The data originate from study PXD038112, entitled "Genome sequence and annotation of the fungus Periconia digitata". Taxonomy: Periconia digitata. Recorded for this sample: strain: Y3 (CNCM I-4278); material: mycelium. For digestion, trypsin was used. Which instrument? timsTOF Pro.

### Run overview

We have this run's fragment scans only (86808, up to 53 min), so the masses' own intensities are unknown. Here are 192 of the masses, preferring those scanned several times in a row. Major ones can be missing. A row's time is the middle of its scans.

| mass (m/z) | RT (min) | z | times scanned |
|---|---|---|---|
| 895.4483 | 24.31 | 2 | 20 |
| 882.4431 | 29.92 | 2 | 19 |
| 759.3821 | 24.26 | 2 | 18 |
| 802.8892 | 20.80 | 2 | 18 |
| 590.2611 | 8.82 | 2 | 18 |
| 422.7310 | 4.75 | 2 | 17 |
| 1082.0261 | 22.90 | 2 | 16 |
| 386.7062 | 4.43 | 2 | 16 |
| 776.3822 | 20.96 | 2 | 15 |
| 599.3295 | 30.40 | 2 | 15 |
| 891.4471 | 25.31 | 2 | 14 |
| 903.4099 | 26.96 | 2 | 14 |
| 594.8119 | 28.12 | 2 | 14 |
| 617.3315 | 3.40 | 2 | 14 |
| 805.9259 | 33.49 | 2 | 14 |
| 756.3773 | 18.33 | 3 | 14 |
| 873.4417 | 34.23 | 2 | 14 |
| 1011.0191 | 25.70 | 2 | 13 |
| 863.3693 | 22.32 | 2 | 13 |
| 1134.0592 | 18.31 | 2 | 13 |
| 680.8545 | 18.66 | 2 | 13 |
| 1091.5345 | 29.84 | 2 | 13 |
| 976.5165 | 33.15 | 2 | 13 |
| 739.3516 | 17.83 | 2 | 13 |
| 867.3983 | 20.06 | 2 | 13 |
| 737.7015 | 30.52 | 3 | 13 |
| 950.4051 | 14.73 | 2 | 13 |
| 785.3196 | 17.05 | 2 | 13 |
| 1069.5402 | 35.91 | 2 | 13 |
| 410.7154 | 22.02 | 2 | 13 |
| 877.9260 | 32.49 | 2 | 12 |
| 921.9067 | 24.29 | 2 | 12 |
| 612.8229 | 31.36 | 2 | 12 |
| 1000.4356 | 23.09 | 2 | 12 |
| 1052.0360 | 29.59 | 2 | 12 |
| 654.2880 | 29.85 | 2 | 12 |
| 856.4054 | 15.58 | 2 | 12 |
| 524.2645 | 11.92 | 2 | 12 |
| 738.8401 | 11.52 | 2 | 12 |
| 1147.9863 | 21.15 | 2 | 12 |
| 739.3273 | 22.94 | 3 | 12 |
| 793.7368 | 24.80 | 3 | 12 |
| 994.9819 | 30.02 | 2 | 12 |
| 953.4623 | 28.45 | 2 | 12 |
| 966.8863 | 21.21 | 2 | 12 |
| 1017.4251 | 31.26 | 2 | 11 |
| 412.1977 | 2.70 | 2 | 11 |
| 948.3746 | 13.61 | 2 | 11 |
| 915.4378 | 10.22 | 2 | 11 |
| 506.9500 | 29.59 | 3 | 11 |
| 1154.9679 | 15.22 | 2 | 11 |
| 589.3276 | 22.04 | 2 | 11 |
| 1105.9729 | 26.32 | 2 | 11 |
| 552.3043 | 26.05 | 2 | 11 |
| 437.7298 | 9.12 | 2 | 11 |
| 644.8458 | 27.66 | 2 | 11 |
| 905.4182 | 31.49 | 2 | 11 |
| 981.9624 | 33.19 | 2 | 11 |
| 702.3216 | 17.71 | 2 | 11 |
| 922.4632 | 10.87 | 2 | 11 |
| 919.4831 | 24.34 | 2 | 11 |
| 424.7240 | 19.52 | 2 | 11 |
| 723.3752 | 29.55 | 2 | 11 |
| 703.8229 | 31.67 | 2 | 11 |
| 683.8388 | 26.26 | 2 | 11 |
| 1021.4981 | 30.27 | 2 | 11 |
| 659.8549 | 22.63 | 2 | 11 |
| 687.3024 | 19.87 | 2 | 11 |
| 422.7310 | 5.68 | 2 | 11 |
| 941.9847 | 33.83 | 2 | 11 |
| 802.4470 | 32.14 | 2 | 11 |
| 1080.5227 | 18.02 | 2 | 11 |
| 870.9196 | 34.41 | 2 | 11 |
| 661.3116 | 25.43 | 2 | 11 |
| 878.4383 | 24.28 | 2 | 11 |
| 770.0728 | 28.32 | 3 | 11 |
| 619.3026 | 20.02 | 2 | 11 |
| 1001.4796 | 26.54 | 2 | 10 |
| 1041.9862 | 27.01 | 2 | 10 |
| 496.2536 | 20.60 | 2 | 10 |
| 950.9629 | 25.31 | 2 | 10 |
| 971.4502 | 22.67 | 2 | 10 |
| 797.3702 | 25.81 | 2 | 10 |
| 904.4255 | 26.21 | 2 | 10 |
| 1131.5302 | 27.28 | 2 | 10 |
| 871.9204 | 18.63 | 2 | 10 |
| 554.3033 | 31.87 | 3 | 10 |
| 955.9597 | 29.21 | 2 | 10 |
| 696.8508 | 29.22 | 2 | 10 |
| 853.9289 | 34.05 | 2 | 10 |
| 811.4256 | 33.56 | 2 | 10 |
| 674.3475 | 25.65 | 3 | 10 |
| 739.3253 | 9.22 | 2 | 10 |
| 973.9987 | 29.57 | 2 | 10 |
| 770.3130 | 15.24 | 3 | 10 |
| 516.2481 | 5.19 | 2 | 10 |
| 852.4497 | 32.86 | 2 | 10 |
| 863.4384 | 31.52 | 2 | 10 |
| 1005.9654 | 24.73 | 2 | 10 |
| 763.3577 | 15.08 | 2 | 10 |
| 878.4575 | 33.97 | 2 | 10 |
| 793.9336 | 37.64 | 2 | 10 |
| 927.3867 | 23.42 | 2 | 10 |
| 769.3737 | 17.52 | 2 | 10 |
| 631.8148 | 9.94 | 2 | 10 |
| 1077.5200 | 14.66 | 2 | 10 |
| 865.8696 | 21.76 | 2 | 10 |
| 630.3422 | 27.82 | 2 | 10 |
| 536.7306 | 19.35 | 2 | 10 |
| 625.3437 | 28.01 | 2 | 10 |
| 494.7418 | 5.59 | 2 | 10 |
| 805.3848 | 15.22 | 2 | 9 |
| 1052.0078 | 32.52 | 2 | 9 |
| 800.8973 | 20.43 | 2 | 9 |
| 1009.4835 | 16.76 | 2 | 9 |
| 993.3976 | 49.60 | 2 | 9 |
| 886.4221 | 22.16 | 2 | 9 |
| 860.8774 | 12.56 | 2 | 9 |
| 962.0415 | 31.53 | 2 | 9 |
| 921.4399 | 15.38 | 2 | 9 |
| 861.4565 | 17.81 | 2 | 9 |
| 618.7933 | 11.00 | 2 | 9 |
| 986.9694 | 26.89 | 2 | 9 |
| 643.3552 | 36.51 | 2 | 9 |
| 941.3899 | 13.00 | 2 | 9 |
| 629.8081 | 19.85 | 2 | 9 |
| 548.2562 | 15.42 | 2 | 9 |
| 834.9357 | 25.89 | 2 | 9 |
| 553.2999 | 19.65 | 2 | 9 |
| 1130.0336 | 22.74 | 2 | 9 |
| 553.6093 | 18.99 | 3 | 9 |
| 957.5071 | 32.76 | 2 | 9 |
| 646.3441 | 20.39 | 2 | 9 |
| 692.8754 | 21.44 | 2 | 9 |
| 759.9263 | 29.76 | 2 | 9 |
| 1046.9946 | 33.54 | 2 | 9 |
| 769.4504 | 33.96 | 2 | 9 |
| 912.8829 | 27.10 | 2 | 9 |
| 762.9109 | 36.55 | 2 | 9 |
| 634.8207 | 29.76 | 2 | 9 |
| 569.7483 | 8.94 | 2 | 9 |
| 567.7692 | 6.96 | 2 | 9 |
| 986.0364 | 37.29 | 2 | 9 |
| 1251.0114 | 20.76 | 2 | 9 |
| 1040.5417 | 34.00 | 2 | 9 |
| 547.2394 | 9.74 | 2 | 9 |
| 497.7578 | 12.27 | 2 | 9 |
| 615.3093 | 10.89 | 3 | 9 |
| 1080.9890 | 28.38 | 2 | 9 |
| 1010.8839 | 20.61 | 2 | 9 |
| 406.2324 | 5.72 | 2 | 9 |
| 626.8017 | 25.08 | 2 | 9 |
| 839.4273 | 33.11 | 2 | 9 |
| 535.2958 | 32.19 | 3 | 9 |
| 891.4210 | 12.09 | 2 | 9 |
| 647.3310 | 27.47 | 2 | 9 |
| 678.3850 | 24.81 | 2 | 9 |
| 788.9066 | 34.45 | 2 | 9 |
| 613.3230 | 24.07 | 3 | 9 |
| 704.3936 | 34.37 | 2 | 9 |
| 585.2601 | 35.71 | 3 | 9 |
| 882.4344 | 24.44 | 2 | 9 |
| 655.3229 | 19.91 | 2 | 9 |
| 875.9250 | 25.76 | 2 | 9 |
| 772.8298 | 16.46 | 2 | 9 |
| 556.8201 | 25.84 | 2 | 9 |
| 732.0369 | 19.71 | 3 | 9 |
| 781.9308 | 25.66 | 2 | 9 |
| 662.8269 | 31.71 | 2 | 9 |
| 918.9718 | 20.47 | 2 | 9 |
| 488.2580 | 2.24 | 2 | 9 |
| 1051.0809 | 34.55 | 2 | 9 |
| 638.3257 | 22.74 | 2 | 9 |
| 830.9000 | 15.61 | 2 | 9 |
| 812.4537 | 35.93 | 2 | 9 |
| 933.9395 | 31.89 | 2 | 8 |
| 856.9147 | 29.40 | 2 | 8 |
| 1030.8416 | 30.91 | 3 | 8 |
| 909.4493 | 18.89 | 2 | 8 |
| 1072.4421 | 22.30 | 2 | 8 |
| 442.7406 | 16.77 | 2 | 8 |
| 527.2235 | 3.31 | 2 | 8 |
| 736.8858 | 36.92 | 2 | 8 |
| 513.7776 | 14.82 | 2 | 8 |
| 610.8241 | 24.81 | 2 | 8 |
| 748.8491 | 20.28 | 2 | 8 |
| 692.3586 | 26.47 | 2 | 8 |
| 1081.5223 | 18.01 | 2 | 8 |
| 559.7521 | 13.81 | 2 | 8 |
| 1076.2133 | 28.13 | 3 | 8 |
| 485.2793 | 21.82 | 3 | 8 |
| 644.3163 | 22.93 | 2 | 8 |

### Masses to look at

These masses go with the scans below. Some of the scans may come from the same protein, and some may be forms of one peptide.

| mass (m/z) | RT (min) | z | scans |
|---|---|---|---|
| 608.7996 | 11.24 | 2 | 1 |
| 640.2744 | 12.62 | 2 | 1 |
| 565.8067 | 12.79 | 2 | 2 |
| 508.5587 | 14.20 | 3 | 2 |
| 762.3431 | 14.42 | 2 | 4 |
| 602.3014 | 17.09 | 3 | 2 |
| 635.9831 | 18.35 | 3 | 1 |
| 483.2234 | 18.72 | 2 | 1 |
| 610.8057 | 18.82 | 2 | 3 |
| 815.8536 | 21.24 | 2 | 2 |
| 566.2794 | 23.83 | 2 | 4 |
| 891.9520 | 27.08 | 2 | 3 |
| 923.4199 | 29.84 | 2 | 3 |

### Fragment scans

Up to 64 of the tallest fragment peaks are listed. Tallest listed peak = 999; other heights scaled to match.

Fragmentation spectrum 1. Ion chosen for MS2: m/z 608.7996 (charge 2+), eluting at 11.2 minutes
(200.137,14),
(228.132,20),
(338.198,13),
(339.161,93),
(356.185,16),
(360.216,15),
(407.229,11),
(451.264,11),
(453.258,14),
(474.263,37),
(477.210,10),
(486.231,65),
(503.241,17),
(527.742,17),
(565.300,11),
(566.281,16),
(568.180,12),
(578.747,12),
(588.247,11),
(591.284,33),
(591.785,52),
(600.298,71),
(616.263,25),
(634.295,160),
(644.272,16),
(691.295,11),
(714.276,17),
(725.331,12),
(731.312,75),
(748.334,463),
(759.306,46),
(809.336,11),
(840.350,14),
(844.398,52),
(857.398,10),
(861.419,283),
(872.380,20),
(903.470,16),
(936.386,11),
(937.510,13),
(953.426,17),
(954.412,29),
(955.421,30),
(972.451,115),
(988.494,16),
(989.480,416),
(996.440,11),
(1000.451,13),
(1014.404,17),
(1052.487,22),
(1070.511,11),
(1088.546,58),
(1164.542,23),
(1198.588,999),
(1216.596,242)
Peak labels: y4 (360.216), y5 (474.263), y6 (634.295), y7 (748.334), y8 (861.419), y9 (989.480), y10 (1088.546), b2 (228.132), b3 (356.185), b7 (857.398), b10 (1070.511), y7-17 (731.312), y8-17 (844.398), y9-17 (972.451), b3-17 (339.161), b4-18 (451.264), b5-18 (565.300), b5-17 (566.281), b6-18 (725.331), b7-17 (840.350), b9-18 (953.426), b9-17 (954.412), b10-18 (1052.487), a2 (200.137), parent-17^2 (600.298), parent (1216.596), b9-17 iso1 (955.421)
Peptide: QVQLNC(cam)NGGVK
Conf.: firm, 99%
Protein: Tail specific protease domain-containing protein (PDIGIT_LOCUS6652, A0A9W4XIW2)

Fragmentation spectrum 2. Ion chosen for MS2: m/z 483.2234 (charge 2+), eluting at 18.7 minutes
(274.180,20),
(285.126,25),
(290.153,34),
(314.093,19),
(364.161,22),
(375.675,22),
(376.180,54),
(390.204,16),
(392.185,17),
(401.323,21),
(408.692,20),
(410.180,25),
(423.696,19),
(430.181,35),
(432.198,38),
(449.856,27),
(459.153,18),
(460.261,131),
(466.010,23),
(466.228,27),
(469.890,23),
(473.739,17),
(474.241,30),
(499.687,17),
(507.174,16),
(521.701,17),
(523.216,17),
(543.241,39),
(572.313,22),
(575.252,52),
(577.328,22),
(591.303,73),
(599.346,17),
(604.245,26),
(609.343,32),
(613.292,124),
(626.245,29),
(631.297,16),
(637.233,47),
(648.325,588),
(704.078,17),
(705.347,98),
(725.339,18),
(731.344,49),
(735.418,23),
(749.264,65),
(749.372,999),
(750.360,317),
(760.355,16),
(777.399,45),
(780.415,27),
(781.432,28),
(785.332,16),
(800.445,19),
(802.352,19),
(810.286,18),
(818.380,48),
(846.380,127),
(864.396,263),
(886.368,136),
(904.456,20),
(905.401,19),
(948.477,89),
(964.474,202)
Peak labels: y3 (460.261), y4 (591.303), y5 (648.325), y6 (749.372), y7 (864.396), y5-17 (631.297), y7-18 (846.380), y7-18^2 (423.696)
Peptide: TDTGMWVR
Conf.: good, 95%
Protein: Tail specific protease domain-containing protein (PDIGIT_LOCUS6652, A0A9W4XIW2)

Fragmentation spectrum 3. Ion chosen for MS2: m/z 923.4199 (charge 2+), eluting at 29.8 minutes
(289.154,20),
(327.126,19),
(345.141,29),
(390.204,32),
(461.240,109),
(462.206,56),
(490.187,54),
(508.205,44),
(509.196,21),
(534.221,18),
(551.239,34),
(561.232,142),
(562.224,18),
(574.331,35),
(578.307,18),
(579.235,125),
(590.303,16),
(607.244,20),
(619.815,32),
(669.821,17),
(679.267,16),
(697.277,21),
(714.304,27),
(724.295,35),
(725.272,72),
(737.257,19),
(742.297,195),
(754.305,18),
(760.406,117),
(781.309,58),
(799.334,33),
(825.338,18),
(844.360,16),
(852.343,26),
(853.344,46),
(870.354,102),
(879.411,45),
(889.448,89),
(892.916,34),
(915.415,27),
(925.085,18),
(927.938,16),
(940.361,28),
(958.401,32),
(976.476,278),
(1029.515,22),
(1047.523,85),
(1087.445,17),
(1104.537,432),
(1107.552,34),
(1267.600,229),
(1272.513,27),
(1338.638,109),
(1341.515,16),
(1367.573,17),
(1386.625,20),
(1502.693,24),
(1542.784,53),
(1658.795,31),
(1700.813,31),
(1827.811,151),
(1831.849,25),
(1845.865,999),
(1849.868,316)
Peak labels: y3 (390.204), y4 (461.240), y5 (574.331), y6 (760.406), y7 (889.448), y8 (976.476), y9 (1047.523), y10 (1104.537), y11 (1267.600), y12 (1338.638), y12^2 (669.821), b3 (345.141), b4 (508.205), b5 (579.235), b6 (742.297), b7 (799.334), b8 (870.354), b11 (1272.513), y9-18 (1029.515), b3-18 (327.126), b4-18 (490.187), b5-18 (561.232), b5-17 (562.224), b6-18 (724.295), b6-17 (725.272), b7-18 (781.309), b8-18 (852.343), b8-17 (853.344), b9-17 (940.361), b12-18 (1367.573), a5 (551.239), a6 (714.304)
Peptide: ETNYAYGASEWIATNR
Conf.: firm, 99%
Protein: Tail specific protease domain-containing protein (PDIGIT_LOCUS6652, A0A9W4XIW2)

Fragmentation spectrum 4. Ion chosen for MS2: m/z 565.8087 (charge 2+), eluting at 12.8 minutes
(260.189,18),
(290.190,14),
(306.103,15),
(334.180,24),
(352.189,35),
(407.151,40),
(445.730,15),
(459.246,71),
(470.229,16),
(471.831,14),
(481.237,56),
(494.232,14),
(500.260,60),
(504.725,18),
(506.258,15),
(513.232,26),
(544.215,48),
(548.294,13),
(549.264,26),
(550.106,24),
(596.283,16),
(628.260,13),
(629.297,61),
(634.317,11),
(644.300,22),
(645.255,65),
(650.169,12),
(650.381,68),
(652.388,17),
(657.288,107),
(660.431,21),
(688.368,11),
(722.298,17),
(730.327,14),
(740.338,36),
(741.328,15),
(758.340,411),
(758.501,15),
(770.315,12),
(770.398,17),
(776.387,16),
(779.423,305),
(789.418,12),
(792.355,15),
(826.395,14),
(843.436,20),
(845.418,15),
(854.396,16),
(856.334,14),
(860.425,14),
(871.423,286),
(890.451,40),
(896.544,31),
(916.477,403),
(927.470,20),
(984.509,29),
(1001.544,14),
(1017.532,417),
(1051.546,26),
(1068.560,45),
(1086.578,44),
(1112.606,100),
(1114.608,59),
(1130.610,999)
Peak labels: y5 (650.381), y6 (779.423), y7 (916.477), y8 (1017.532), b4 (481.237), b5 (644.300), b6 (758.340), b7 (871.423), b8 (984.509), y8-18^2 (500.260), b7-17 (854.396), parent (1130.610), int. EYN (407.151)
Peptide: ITHEYNIIK
Conf.: firm, 99%
Protein: Inhibitor I9 domain-containing protein (PDIGIT_LOCUS6952, A0A9W4UDH0)

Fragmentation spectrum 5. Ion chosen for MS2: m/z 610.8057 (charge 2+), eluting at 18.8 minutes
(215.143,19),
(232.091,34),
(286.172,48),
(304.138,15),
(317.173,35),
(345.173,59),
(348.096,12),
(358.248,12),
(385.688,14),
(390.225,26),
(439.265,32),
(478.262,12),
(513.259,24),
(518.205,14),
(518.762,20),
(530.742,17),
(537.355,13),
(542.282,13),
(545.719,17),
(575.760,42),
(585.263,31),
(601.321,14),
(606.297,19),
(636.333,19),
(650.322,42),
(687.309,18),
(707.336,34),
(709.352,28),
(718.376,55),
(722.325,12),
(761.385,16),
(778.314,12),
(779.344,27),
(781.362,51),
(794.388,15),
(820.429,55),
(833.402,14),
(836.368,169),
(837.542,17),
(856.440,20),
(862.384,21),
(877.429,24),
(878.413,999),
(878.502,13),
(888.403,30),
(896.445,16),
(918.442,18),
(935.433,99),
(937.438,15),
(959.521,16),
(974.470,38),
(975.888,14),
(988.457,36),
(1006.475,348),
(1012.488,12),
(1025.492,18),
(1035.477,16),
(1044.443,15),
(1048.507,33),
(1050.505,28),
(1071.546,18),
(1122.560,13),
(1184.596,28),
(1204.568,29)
Peak labels: y6 (585.263), y7 (722.325), y8 (779.344), y9 (836.368), y10 (935.433), y11 (1006.475), b2 (215.143), b3 (286.172), b7 (636.333), b9 (820.429), b12 (1071.546), y11-18 (988.457)
Peptide: TIAVGGHPSPGPM
Conf.: firm, 99%
Protein: Tail specific protease domain-containing protein (PDIGIT_LOCUS6652, A0A9W4XIW2)

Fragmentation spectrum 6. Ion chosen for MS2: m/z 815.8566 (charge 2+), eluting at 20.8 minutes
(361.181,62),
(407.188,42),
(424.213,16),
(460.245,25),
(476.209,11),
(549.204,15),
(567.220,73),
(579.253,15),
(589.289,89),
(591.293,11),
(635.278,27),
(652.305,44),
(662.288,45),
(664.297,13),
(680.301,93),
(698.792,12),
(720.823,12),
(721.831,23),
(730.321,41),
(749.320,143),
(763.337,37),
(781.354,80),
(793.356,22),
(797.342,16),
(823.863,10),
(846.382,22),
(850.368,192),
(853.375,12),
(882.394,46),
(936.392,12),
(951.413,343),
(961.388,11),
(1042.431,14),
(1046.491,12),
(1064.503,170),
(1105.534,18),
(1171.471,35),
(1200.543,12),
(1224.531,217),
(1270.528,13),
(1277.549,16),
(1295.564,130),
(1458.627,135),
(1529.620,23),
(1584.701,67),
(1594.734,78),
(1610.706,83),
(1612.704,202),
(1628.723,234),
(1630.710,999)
Peak labels: y3 (361.181), y4 (460.245), y5 (589.289), y6 (749.320), y7 (850.368), y8 (951.413), y8^2 (476.209), y9 (1064.503), y10 (1224.531), y11 (1295.564), y12 (1458.627), b4 (407.188), b5 (567.220), b6 (680.301), b7 (781.354), b8 (882.394), b9 (1042.431), b10 (1171.471), b11 (1270.528), y9-18 (1046.491), y11-18 (1277.549), y12-18^2 (720.823), b5-18 (549.204), b6-18 (662.288), b7-18 (763.337), a6 (652.305), parent (1630.710)
Peptide: ATYAC(cam)LTTC(cam)EVGER
Conf.: firm, 99%
Protein: Tail specific protease domain-containing protein (PDIGIT_LOCUS6652, A0A9W4XIW2)

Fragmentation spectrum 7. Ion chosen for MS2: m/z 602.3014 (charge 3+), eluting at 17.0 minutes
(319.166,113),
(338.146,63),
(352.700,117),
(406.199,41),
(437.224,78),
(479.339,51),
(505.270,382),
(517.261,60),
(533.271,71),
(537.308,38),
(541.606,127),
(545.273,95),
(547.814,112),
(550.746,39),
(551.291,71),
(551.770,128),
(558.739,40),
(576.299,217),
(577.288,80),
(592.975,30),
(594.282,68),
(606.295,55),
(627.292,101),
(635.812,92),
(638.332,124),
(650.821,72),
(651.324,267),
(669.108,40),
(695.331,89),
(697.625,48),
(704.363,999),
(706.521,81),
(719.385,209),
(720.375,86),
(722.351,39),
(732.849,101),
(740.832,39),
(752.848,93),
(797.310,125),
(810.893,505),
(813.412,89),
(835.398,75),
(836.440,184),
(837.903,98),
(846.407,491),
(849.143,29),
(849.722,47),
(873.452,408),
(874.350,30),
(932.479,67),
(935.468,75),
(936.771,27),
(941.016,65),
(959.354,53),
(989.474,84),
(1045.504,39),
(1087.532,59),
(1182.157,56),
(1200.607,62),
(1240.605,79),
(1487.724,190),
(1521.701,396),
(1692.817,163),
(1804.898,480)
Peak labels: y3 (319.166), y4 (406.199), y5 (505.270), y6 (576.299), y7 (704.363), y8 (835.398), y9 (932.479), y10 (989.474), y13^2 (635.812), y15^2 (732.849), y16 (1521.701), y17^2 (810.893), y18^2 (846.407), b8 (719.385), b10 (873.452), b10^2 (437.224), b14^2 (650.821), y13-17^2 (627.292), y14-18^2 (695.331), y16-17^2 (752.848), y18-17^2 (837.903), b13-18^2 (606.295), parent (1804.898)
Peptide: IAVGGHPSPGPMQAVSGSR
Conf.: firm, 99%
Protein: Tail specific protease domain-containing protein (PDIGIT_LOCUS6652, A0A9W4XIW2)

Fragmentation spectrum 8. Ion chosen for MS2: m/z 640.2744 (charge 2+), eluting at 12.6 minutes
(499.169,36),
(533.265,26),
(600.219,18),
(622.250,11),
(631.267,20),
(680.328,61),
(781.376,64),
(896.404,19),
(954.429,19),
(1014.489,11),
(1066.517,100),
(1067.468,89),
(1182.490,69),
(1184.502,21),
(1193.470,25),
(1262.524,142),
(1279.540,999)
Peak labels: y5 (533.265), y6 (680.328), y7 (781.376), y8 (896.404), y10 (1067.468), y11 (1182.490), b5 (499.169), b6 (600.219), parent-18^2 (631.267), parent (1279.540)
Peptide: PDNGDTFSAAER
Conf.: firm, 99%
Protein: Tail specific protease domain-containing protein (PDIGIT_LOCUS6652, A0A9W4XIW2)

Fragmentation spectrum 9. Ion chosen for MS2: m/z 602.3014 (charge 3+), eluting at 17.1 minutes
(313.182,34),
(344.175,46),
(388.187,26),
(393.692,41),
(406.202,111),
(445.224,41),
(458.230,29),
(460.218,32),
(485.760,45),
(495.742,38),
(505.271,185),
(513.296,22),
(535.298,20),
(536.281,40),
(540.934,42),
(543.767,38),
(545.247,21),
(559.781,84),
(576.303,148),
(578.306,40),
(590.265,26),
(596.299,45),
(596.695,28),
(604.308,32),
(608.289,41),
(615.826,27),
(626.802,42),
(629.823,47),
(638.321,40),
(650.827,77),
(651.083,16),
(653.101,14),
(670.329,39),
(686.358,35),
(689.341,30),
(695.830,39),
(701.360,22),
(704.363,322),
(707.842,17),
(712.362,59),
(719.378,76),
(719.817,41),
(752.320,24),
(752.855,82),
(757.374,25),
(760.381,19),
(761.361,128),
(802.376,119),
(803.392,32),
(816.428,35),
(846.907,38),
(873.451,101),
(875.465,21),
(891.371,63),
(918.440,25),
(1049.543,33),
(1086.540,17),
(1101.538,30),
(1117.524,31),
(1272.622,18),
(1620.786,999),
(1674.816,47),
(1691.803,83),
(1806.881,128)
Same precursor as scan 7 and at about the same time. The peaks in common include that scan's b8, b10, b14^2, y4, y5, y6 and y7.
Peak labels: y4 (406.202), y5 (505.271), y6 (576.303), y7 (704.363), y11 (1086.540), y11^2 (543.767), y16^2 (761.361), y17 (1620.786), y17^3 (540.934), y18 (1691.803), b6 (535.298), b8 (719.378), b9 (816.428), b10 (873.451), b11^2 (485.760), b12 (1101.538), b14^2 (650.827), y4-18 (388.187), y7-18 (686.358), y7-17^2 (344.175), y13-18^2 (626.802), y14-17^2 (695.830), y16-17^2 (752.855), y17-17^2 (802.376), y18-17 (1674.816), b8-18 (701.360), parent-18^3 (596.299)
Peptide: IAVGGHPSPGPMQAVSGSR
Conf.: firm, 99%
Protein: Tail specific protease domain-containing protein (PDIGIT_LOCUS6652, A0A9W4XIW2)

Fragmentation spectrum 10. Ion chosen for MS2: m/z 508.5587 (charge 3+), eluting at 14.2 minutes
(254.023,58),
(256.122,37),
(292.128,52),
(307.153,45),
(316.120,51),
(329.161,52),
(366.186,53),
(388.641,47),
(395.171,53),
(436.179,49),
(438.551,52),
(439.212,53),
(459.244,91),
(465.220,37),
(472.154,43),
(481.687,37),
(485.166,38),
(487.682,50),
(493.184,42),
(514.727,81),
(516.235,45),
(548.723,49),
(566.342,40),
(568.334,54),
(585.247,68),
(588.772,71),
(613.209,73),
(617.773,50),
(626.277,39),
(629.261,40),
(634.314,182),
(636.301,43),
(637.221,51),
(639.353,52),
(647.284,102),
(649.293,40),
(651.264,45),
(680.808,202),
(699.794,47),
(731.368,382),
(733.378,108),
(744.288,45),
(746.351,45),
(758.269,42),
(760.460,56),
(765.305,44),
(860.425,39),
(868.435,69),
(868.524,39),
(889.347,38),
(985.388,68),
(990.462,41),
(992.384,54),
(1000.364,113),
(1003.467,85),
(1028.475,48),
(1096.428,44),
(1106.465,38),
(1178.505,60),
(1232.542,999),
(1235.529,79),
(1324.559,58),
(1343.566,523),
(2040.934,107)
Peak labels: y6 (634.314), y7 (731.368), y7^2 (366.186), y8 (868.435), y9 (1028.475), y9^2 (514.727), y11 (1232.542), y12^2 (680.808), b2 (292.128), y12-17 (1343.566), b6-17^2 (388.641), int. QGFC(cam) (493.184)
Peptide: YQGFC(cam)HPPMSATK
Conf.: firm, 99%
Protein: Tail specific protease domain-containing protein (PDIGIT_LOCUS6652, A0A9W4XIW2)

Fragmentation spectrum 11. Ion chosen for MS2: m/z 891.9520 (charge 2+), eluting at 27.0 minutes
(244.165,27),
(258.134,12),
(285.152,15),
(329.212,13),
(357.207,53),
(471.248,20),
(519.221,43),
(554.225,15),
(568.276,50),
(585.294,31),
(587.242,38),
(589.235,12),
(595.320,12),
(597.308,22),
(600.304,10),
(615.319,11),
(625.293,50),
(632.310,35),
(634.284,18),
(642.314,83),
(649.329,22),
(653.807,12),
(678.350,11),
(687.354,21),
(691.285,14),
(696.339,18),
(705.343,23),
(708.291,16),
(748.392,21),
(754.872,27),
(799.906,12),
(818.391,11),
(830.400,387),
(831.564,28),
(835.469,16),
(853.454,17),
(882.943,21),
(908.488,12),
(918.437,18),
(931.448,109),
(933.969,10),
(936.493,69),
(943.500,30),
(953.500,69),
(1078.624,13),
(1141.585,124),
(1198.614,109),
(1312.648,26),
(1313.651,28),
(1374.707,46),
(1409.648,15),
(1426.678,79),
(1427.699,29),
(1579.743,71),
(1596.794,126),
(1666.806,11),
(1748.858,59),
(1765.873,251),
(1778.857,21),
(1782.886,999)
Peak labels: y2 (244.165), y4 (519.221), y5 (632.310), y7 (830.400), y8 (931.448), y10 (1141.585), y11 (1198.614), y12 (1312.648), y13 (1426.678), y15 (1596.794), b4 (357.207), b5 (471.248), b6 (585.294), b7 (642.314), b10 (953.500), y13-17 (1409.648), y13-17^2 (705.343), y14-17^2 (754.872), y15-17 (1579.743), b6-17 (568.276), b7-17 (625.293), parent-18^2 (882.943), parent (1782.886), int. AVN (285.152), int. PTLC(cam)D (587.242), y12 iso1 (1313.651)
Peptide: SVAVNNGPLTPTLC(cam)DPK
Conf.: firm, 99%
Protein: Tail specific protease domain-containing protein (PDIGIT_LOCUS6652, A0A9W4XIW2)

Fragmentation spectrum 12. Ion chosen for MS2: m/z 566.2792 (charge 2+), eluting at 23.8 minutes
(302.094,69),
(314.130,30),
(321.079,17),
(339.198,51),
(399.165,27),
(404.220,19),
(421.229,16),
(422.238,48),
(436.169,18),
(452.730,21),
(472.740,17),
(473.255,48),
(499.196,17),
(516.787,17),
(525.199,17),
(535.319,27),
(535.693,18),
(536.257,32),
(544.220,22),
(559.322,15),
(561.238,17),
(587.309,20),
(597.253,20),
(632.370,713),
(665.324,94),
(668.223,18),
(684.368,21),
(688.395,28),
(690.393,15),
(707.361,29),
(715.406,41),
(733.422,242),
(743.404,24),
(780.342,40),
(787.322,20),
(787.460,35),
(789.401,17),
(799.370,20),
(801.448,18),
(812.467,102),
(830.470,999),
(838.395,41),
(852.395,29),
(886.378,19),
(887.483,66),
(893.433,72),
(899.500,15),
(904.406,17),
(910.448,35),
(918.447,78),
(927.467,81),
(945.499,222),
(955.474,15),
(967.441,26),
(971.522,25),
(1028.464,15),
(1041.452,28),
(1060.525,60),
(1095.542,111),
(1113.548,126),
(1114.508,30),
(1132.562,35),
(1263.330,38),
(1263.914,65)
Peak labels: y3 (422.238), y4 (535.319), y5 (632.370), y6 (733.422), y7 (830.470), y8 (945.499), y8^2 (473.255), y9 (1060.525), b3 (302.094), b6 (597.253), b8 (838.395), y6-18 (715.406), y7-18 (812.467), b9-18 (967.441), int. PLQ (339.198), int. PTPLQF (684.368)
Peptide: ADDPTPLQFK
Conf.: firm, 99%
Protein: Tail specific protease domain-containing protein (PDIGIT_LOCUS6652, A0A9W4XIW2)

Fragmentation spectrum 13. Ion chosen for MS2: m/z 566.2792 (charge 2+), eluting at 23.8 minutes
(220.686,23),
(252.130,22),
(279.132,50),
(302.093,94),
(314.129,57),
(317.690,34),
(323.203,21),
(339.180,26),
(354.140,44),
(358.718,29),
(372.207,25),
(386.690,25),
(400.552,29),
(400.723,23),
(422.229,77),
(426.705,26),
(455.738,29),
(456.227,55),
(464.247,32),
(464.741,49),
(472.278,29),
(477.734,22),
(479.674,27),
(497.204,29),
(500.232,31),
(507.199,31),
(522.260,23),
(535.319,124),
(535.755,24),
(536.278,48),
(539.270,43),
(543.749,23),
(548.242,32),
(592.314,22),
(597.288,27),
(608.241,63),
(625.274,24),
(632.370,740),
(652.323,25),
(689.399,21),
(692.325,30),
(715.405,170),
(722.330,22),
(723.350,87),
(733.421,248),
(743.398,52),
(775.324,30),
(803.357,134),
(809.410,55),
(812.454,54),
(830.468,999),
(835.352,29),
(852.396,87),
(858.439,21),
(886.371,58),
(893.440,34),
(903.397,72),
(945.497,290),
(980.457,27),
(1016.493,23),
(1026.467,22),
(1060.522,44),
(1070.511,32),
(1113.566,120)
The same precursor as scan 12 and at about the same time. The peaks in common include scan 12's b3, y4, y5, y6, y7, y8 and y9.
Peak labels: y4 (535.319), y5 (632.370), y6 (733.421), y7 (830.468), y8 (945.497), y9 (1060.522), b3 (302.093), y6-18 (715.405), y7-18 (812.454), y8-18^2 (464.247), y8-17^2 (464.741), b7-18 (692.325), int. DPT (314.129)
Peptide: ADDPTPLQFK
Conf.: firm, 99%
Protein: Tail specific protease domain-containing protein (PDIGIT_LOCUS6652, A0A9W4XIW2)

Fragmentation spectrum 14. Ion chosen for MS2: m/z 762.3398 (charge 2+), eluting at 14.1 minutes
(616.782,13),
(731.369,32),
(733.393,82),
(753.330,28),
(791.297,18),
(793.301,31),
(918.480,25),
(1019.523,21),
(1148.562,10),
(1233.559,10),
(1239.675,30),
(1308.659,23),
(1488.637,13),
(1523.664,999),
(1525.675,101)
Peak labels: y7 (731.369), y11^2 (616.782), b6 (793.301), parent-18^2 (753.330)
Peptide: YQGFC(cam)HPPMSATK
Conf.: tentative, 60%
Competing matches: VDC(cam)ETGQPQVAYR at M+1 [speculative, 15%]; another sequence or form [speculative, 25%]
Another sequence also explains some of the peaks.
Protein: Tail specific protease domain-containing protein (PDIGIT_LOCUS6652, A0A9W4XIW2), if the peptide is right

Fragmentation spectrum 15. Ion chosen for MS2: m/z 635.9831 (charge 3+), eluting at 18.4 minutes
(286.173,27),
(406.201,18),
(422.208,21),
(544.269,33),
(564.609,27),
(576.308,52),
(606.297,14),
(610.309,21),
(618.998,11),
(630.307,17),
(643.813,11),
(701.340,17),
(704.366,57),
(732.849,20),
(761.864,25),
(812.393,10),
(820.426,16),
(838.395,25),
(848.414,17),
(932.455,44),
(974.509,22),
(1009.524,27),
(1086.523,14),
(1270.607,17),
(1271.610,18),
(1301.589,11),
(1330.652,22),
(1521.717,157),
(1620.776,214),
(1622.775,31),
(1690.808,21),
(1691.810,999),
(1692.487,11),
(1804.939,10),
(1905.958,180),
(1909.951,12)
Against scan 7, this peptide measures about 101.05 Da heavier. The peaks in common include that scan's y4, y6, y7, y15^2 and y16. Shifted by that mass, divided by the ion's charge: scan 7's b8 to 820.426 (b9 here), b10 to 974.509 (b11 here), b14^2 to 701.340 (b15^2 here).
Peak labels: y4 (406.201), y6 (576.308), y7 (704.366), y9 (932.455), y11 (1086.523), y13 (1270.607), y15^2 (732.849), y16 (1521.717), y17 (1620.776), y18 (1691.810), y18^3 (564.609), y19 (1804.939), b3 (286.173), b9 (820.426), b11 (974.509), b14 (1330.652), b15^2 (701.340), parent-17^3 (630.307), parent (1905.958), y13 iso1 (1271.610)
Peptide: TIAVGGHPSPGPMQAVSGSR
Conf.: firm, 99%
Protein: Tail specific protease domain-containing protein (PDIGIT_LOCUS6652, A0A9W4XIW2)

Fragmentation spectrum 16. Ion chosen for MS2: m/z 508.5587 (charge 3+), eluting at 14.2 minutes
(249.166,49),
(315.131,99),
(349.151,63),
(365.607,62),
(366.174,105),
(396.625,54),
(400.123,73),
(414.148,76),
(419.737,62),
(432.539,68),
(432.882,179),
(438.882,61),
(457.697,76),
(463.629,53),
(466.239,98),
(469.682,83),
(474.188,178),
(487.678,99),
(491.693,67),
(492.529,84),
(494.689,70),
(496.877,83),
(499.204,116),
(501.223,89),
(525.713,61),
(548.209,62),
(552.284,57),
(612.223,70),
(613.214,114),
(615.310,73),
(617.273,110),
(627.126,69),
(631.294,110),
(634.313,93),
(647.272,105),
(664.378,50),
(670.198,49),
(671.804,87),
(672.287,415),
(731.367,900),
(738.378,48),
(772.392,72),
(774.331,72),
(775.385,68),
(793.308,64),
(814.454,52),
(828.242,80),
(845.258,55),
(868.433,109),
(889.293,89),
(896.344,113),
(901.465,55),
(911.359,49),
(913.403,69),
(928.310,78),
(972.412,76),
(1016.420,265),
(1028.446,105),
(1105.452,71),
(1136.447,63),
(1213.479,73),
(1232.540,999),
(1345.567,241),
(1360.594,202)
Same precursor as scan 10 and at about the same time. The peaks in common include scan 10's y6, y7, y8 and y11.
Peak labels: y6 (634.313), y7 (731.367), y8 (868.433), y9 (1028.446), y11 (1232.540), y12 (1360.594), b3 (349.151), b6 (793.308), y12-18^2 (671.804), y12-17^2 (672.287)
Peptide: YQGFC(cam)HPPMSATK
Conf.: firm, 99%
Protein: Tail specific protease domain-containing protein (PDIGIT_LOCUS6652, A0A9W4XIW2)

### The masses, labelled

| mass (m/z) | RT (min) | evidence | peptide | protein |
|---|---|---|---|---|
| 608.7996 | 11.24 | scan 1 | QVQLNC(cam)NGGVK | Tail specific protease domain-containing protein (A0A9W4XIW2) |
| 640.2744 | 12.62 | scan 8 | PDNGDTFSAAER | Tail specific protease domain-containing protein (A0A9W4XIW2) |
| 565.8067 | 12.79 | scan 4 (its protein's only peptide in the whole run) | ITHEYNIIK | Inhibitor I9 domain-containing protein (A0A9W4UDH0) (rests on one peptide) |
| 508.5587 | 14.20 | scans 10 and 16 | YQGFC(cam)HPPMSATK | Tail specific protease domain-containing protein (A0A9W4XIW2) |
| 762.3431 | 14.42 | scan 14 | YQGFC(cam)HPPMSATK (uncertain) | Tail specific protease domain-containing protein (A0A9W4XIW2), if the peptide is right |
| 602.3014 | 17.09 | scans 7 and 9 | IAVGGHPSPGPMQAVSGSR | Tail specific protease domain-containing protein (A0A9W4XIW2) |
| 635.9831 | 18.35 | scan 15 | TIAVGGHPSPGPMQAVSGSR | Tail specific protease domain-containing protein (A0A9W4XIW2) |
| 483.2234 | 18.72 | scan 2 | TDTGMWVR | Tail specific protease domain-containing protein (A0A9W4XIW2) |
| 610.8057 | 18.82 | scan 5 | TIAVGGHPSPGPM | Tail specific protease domain-containing protein (A0A9W4XIW2) |
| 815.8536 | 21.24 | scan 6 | ATYAC(cam)LTTC(cam)EVGER | Tail specific protease domain-containing protein (A0A9W4XIW2) |
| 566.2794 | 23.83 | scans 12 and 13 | ADDPTPLQFK | Tail specific protease domain-containing protein (A0A9W4XIW2) |
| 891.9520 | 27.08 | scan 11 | SVAVNNGPLTPTLC(cam)DPK | Tail specific protease domain-containing protein (A0A9W4XIW2) |
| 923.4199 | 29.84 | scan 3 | ETNYAYGASEWIATNR | Tail specific protease domain-containing protein (A0A9W4XIW2) |

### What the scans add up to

- Scans 1, 2, 3, 5, 6, 7, 8, 9, 10, 11, 12, 13, 15 and 16: 11 peptides of Tail specific protease domain-containing protein (PDIGIT_LOCUS6652, A0A9W4XIW2). These scans cover residues 491-506, 526-537, 602-621, 656-663, 675-684, 772-788, 799-823 and 853-865 of its 871 residues. Scan 14 may belong here too.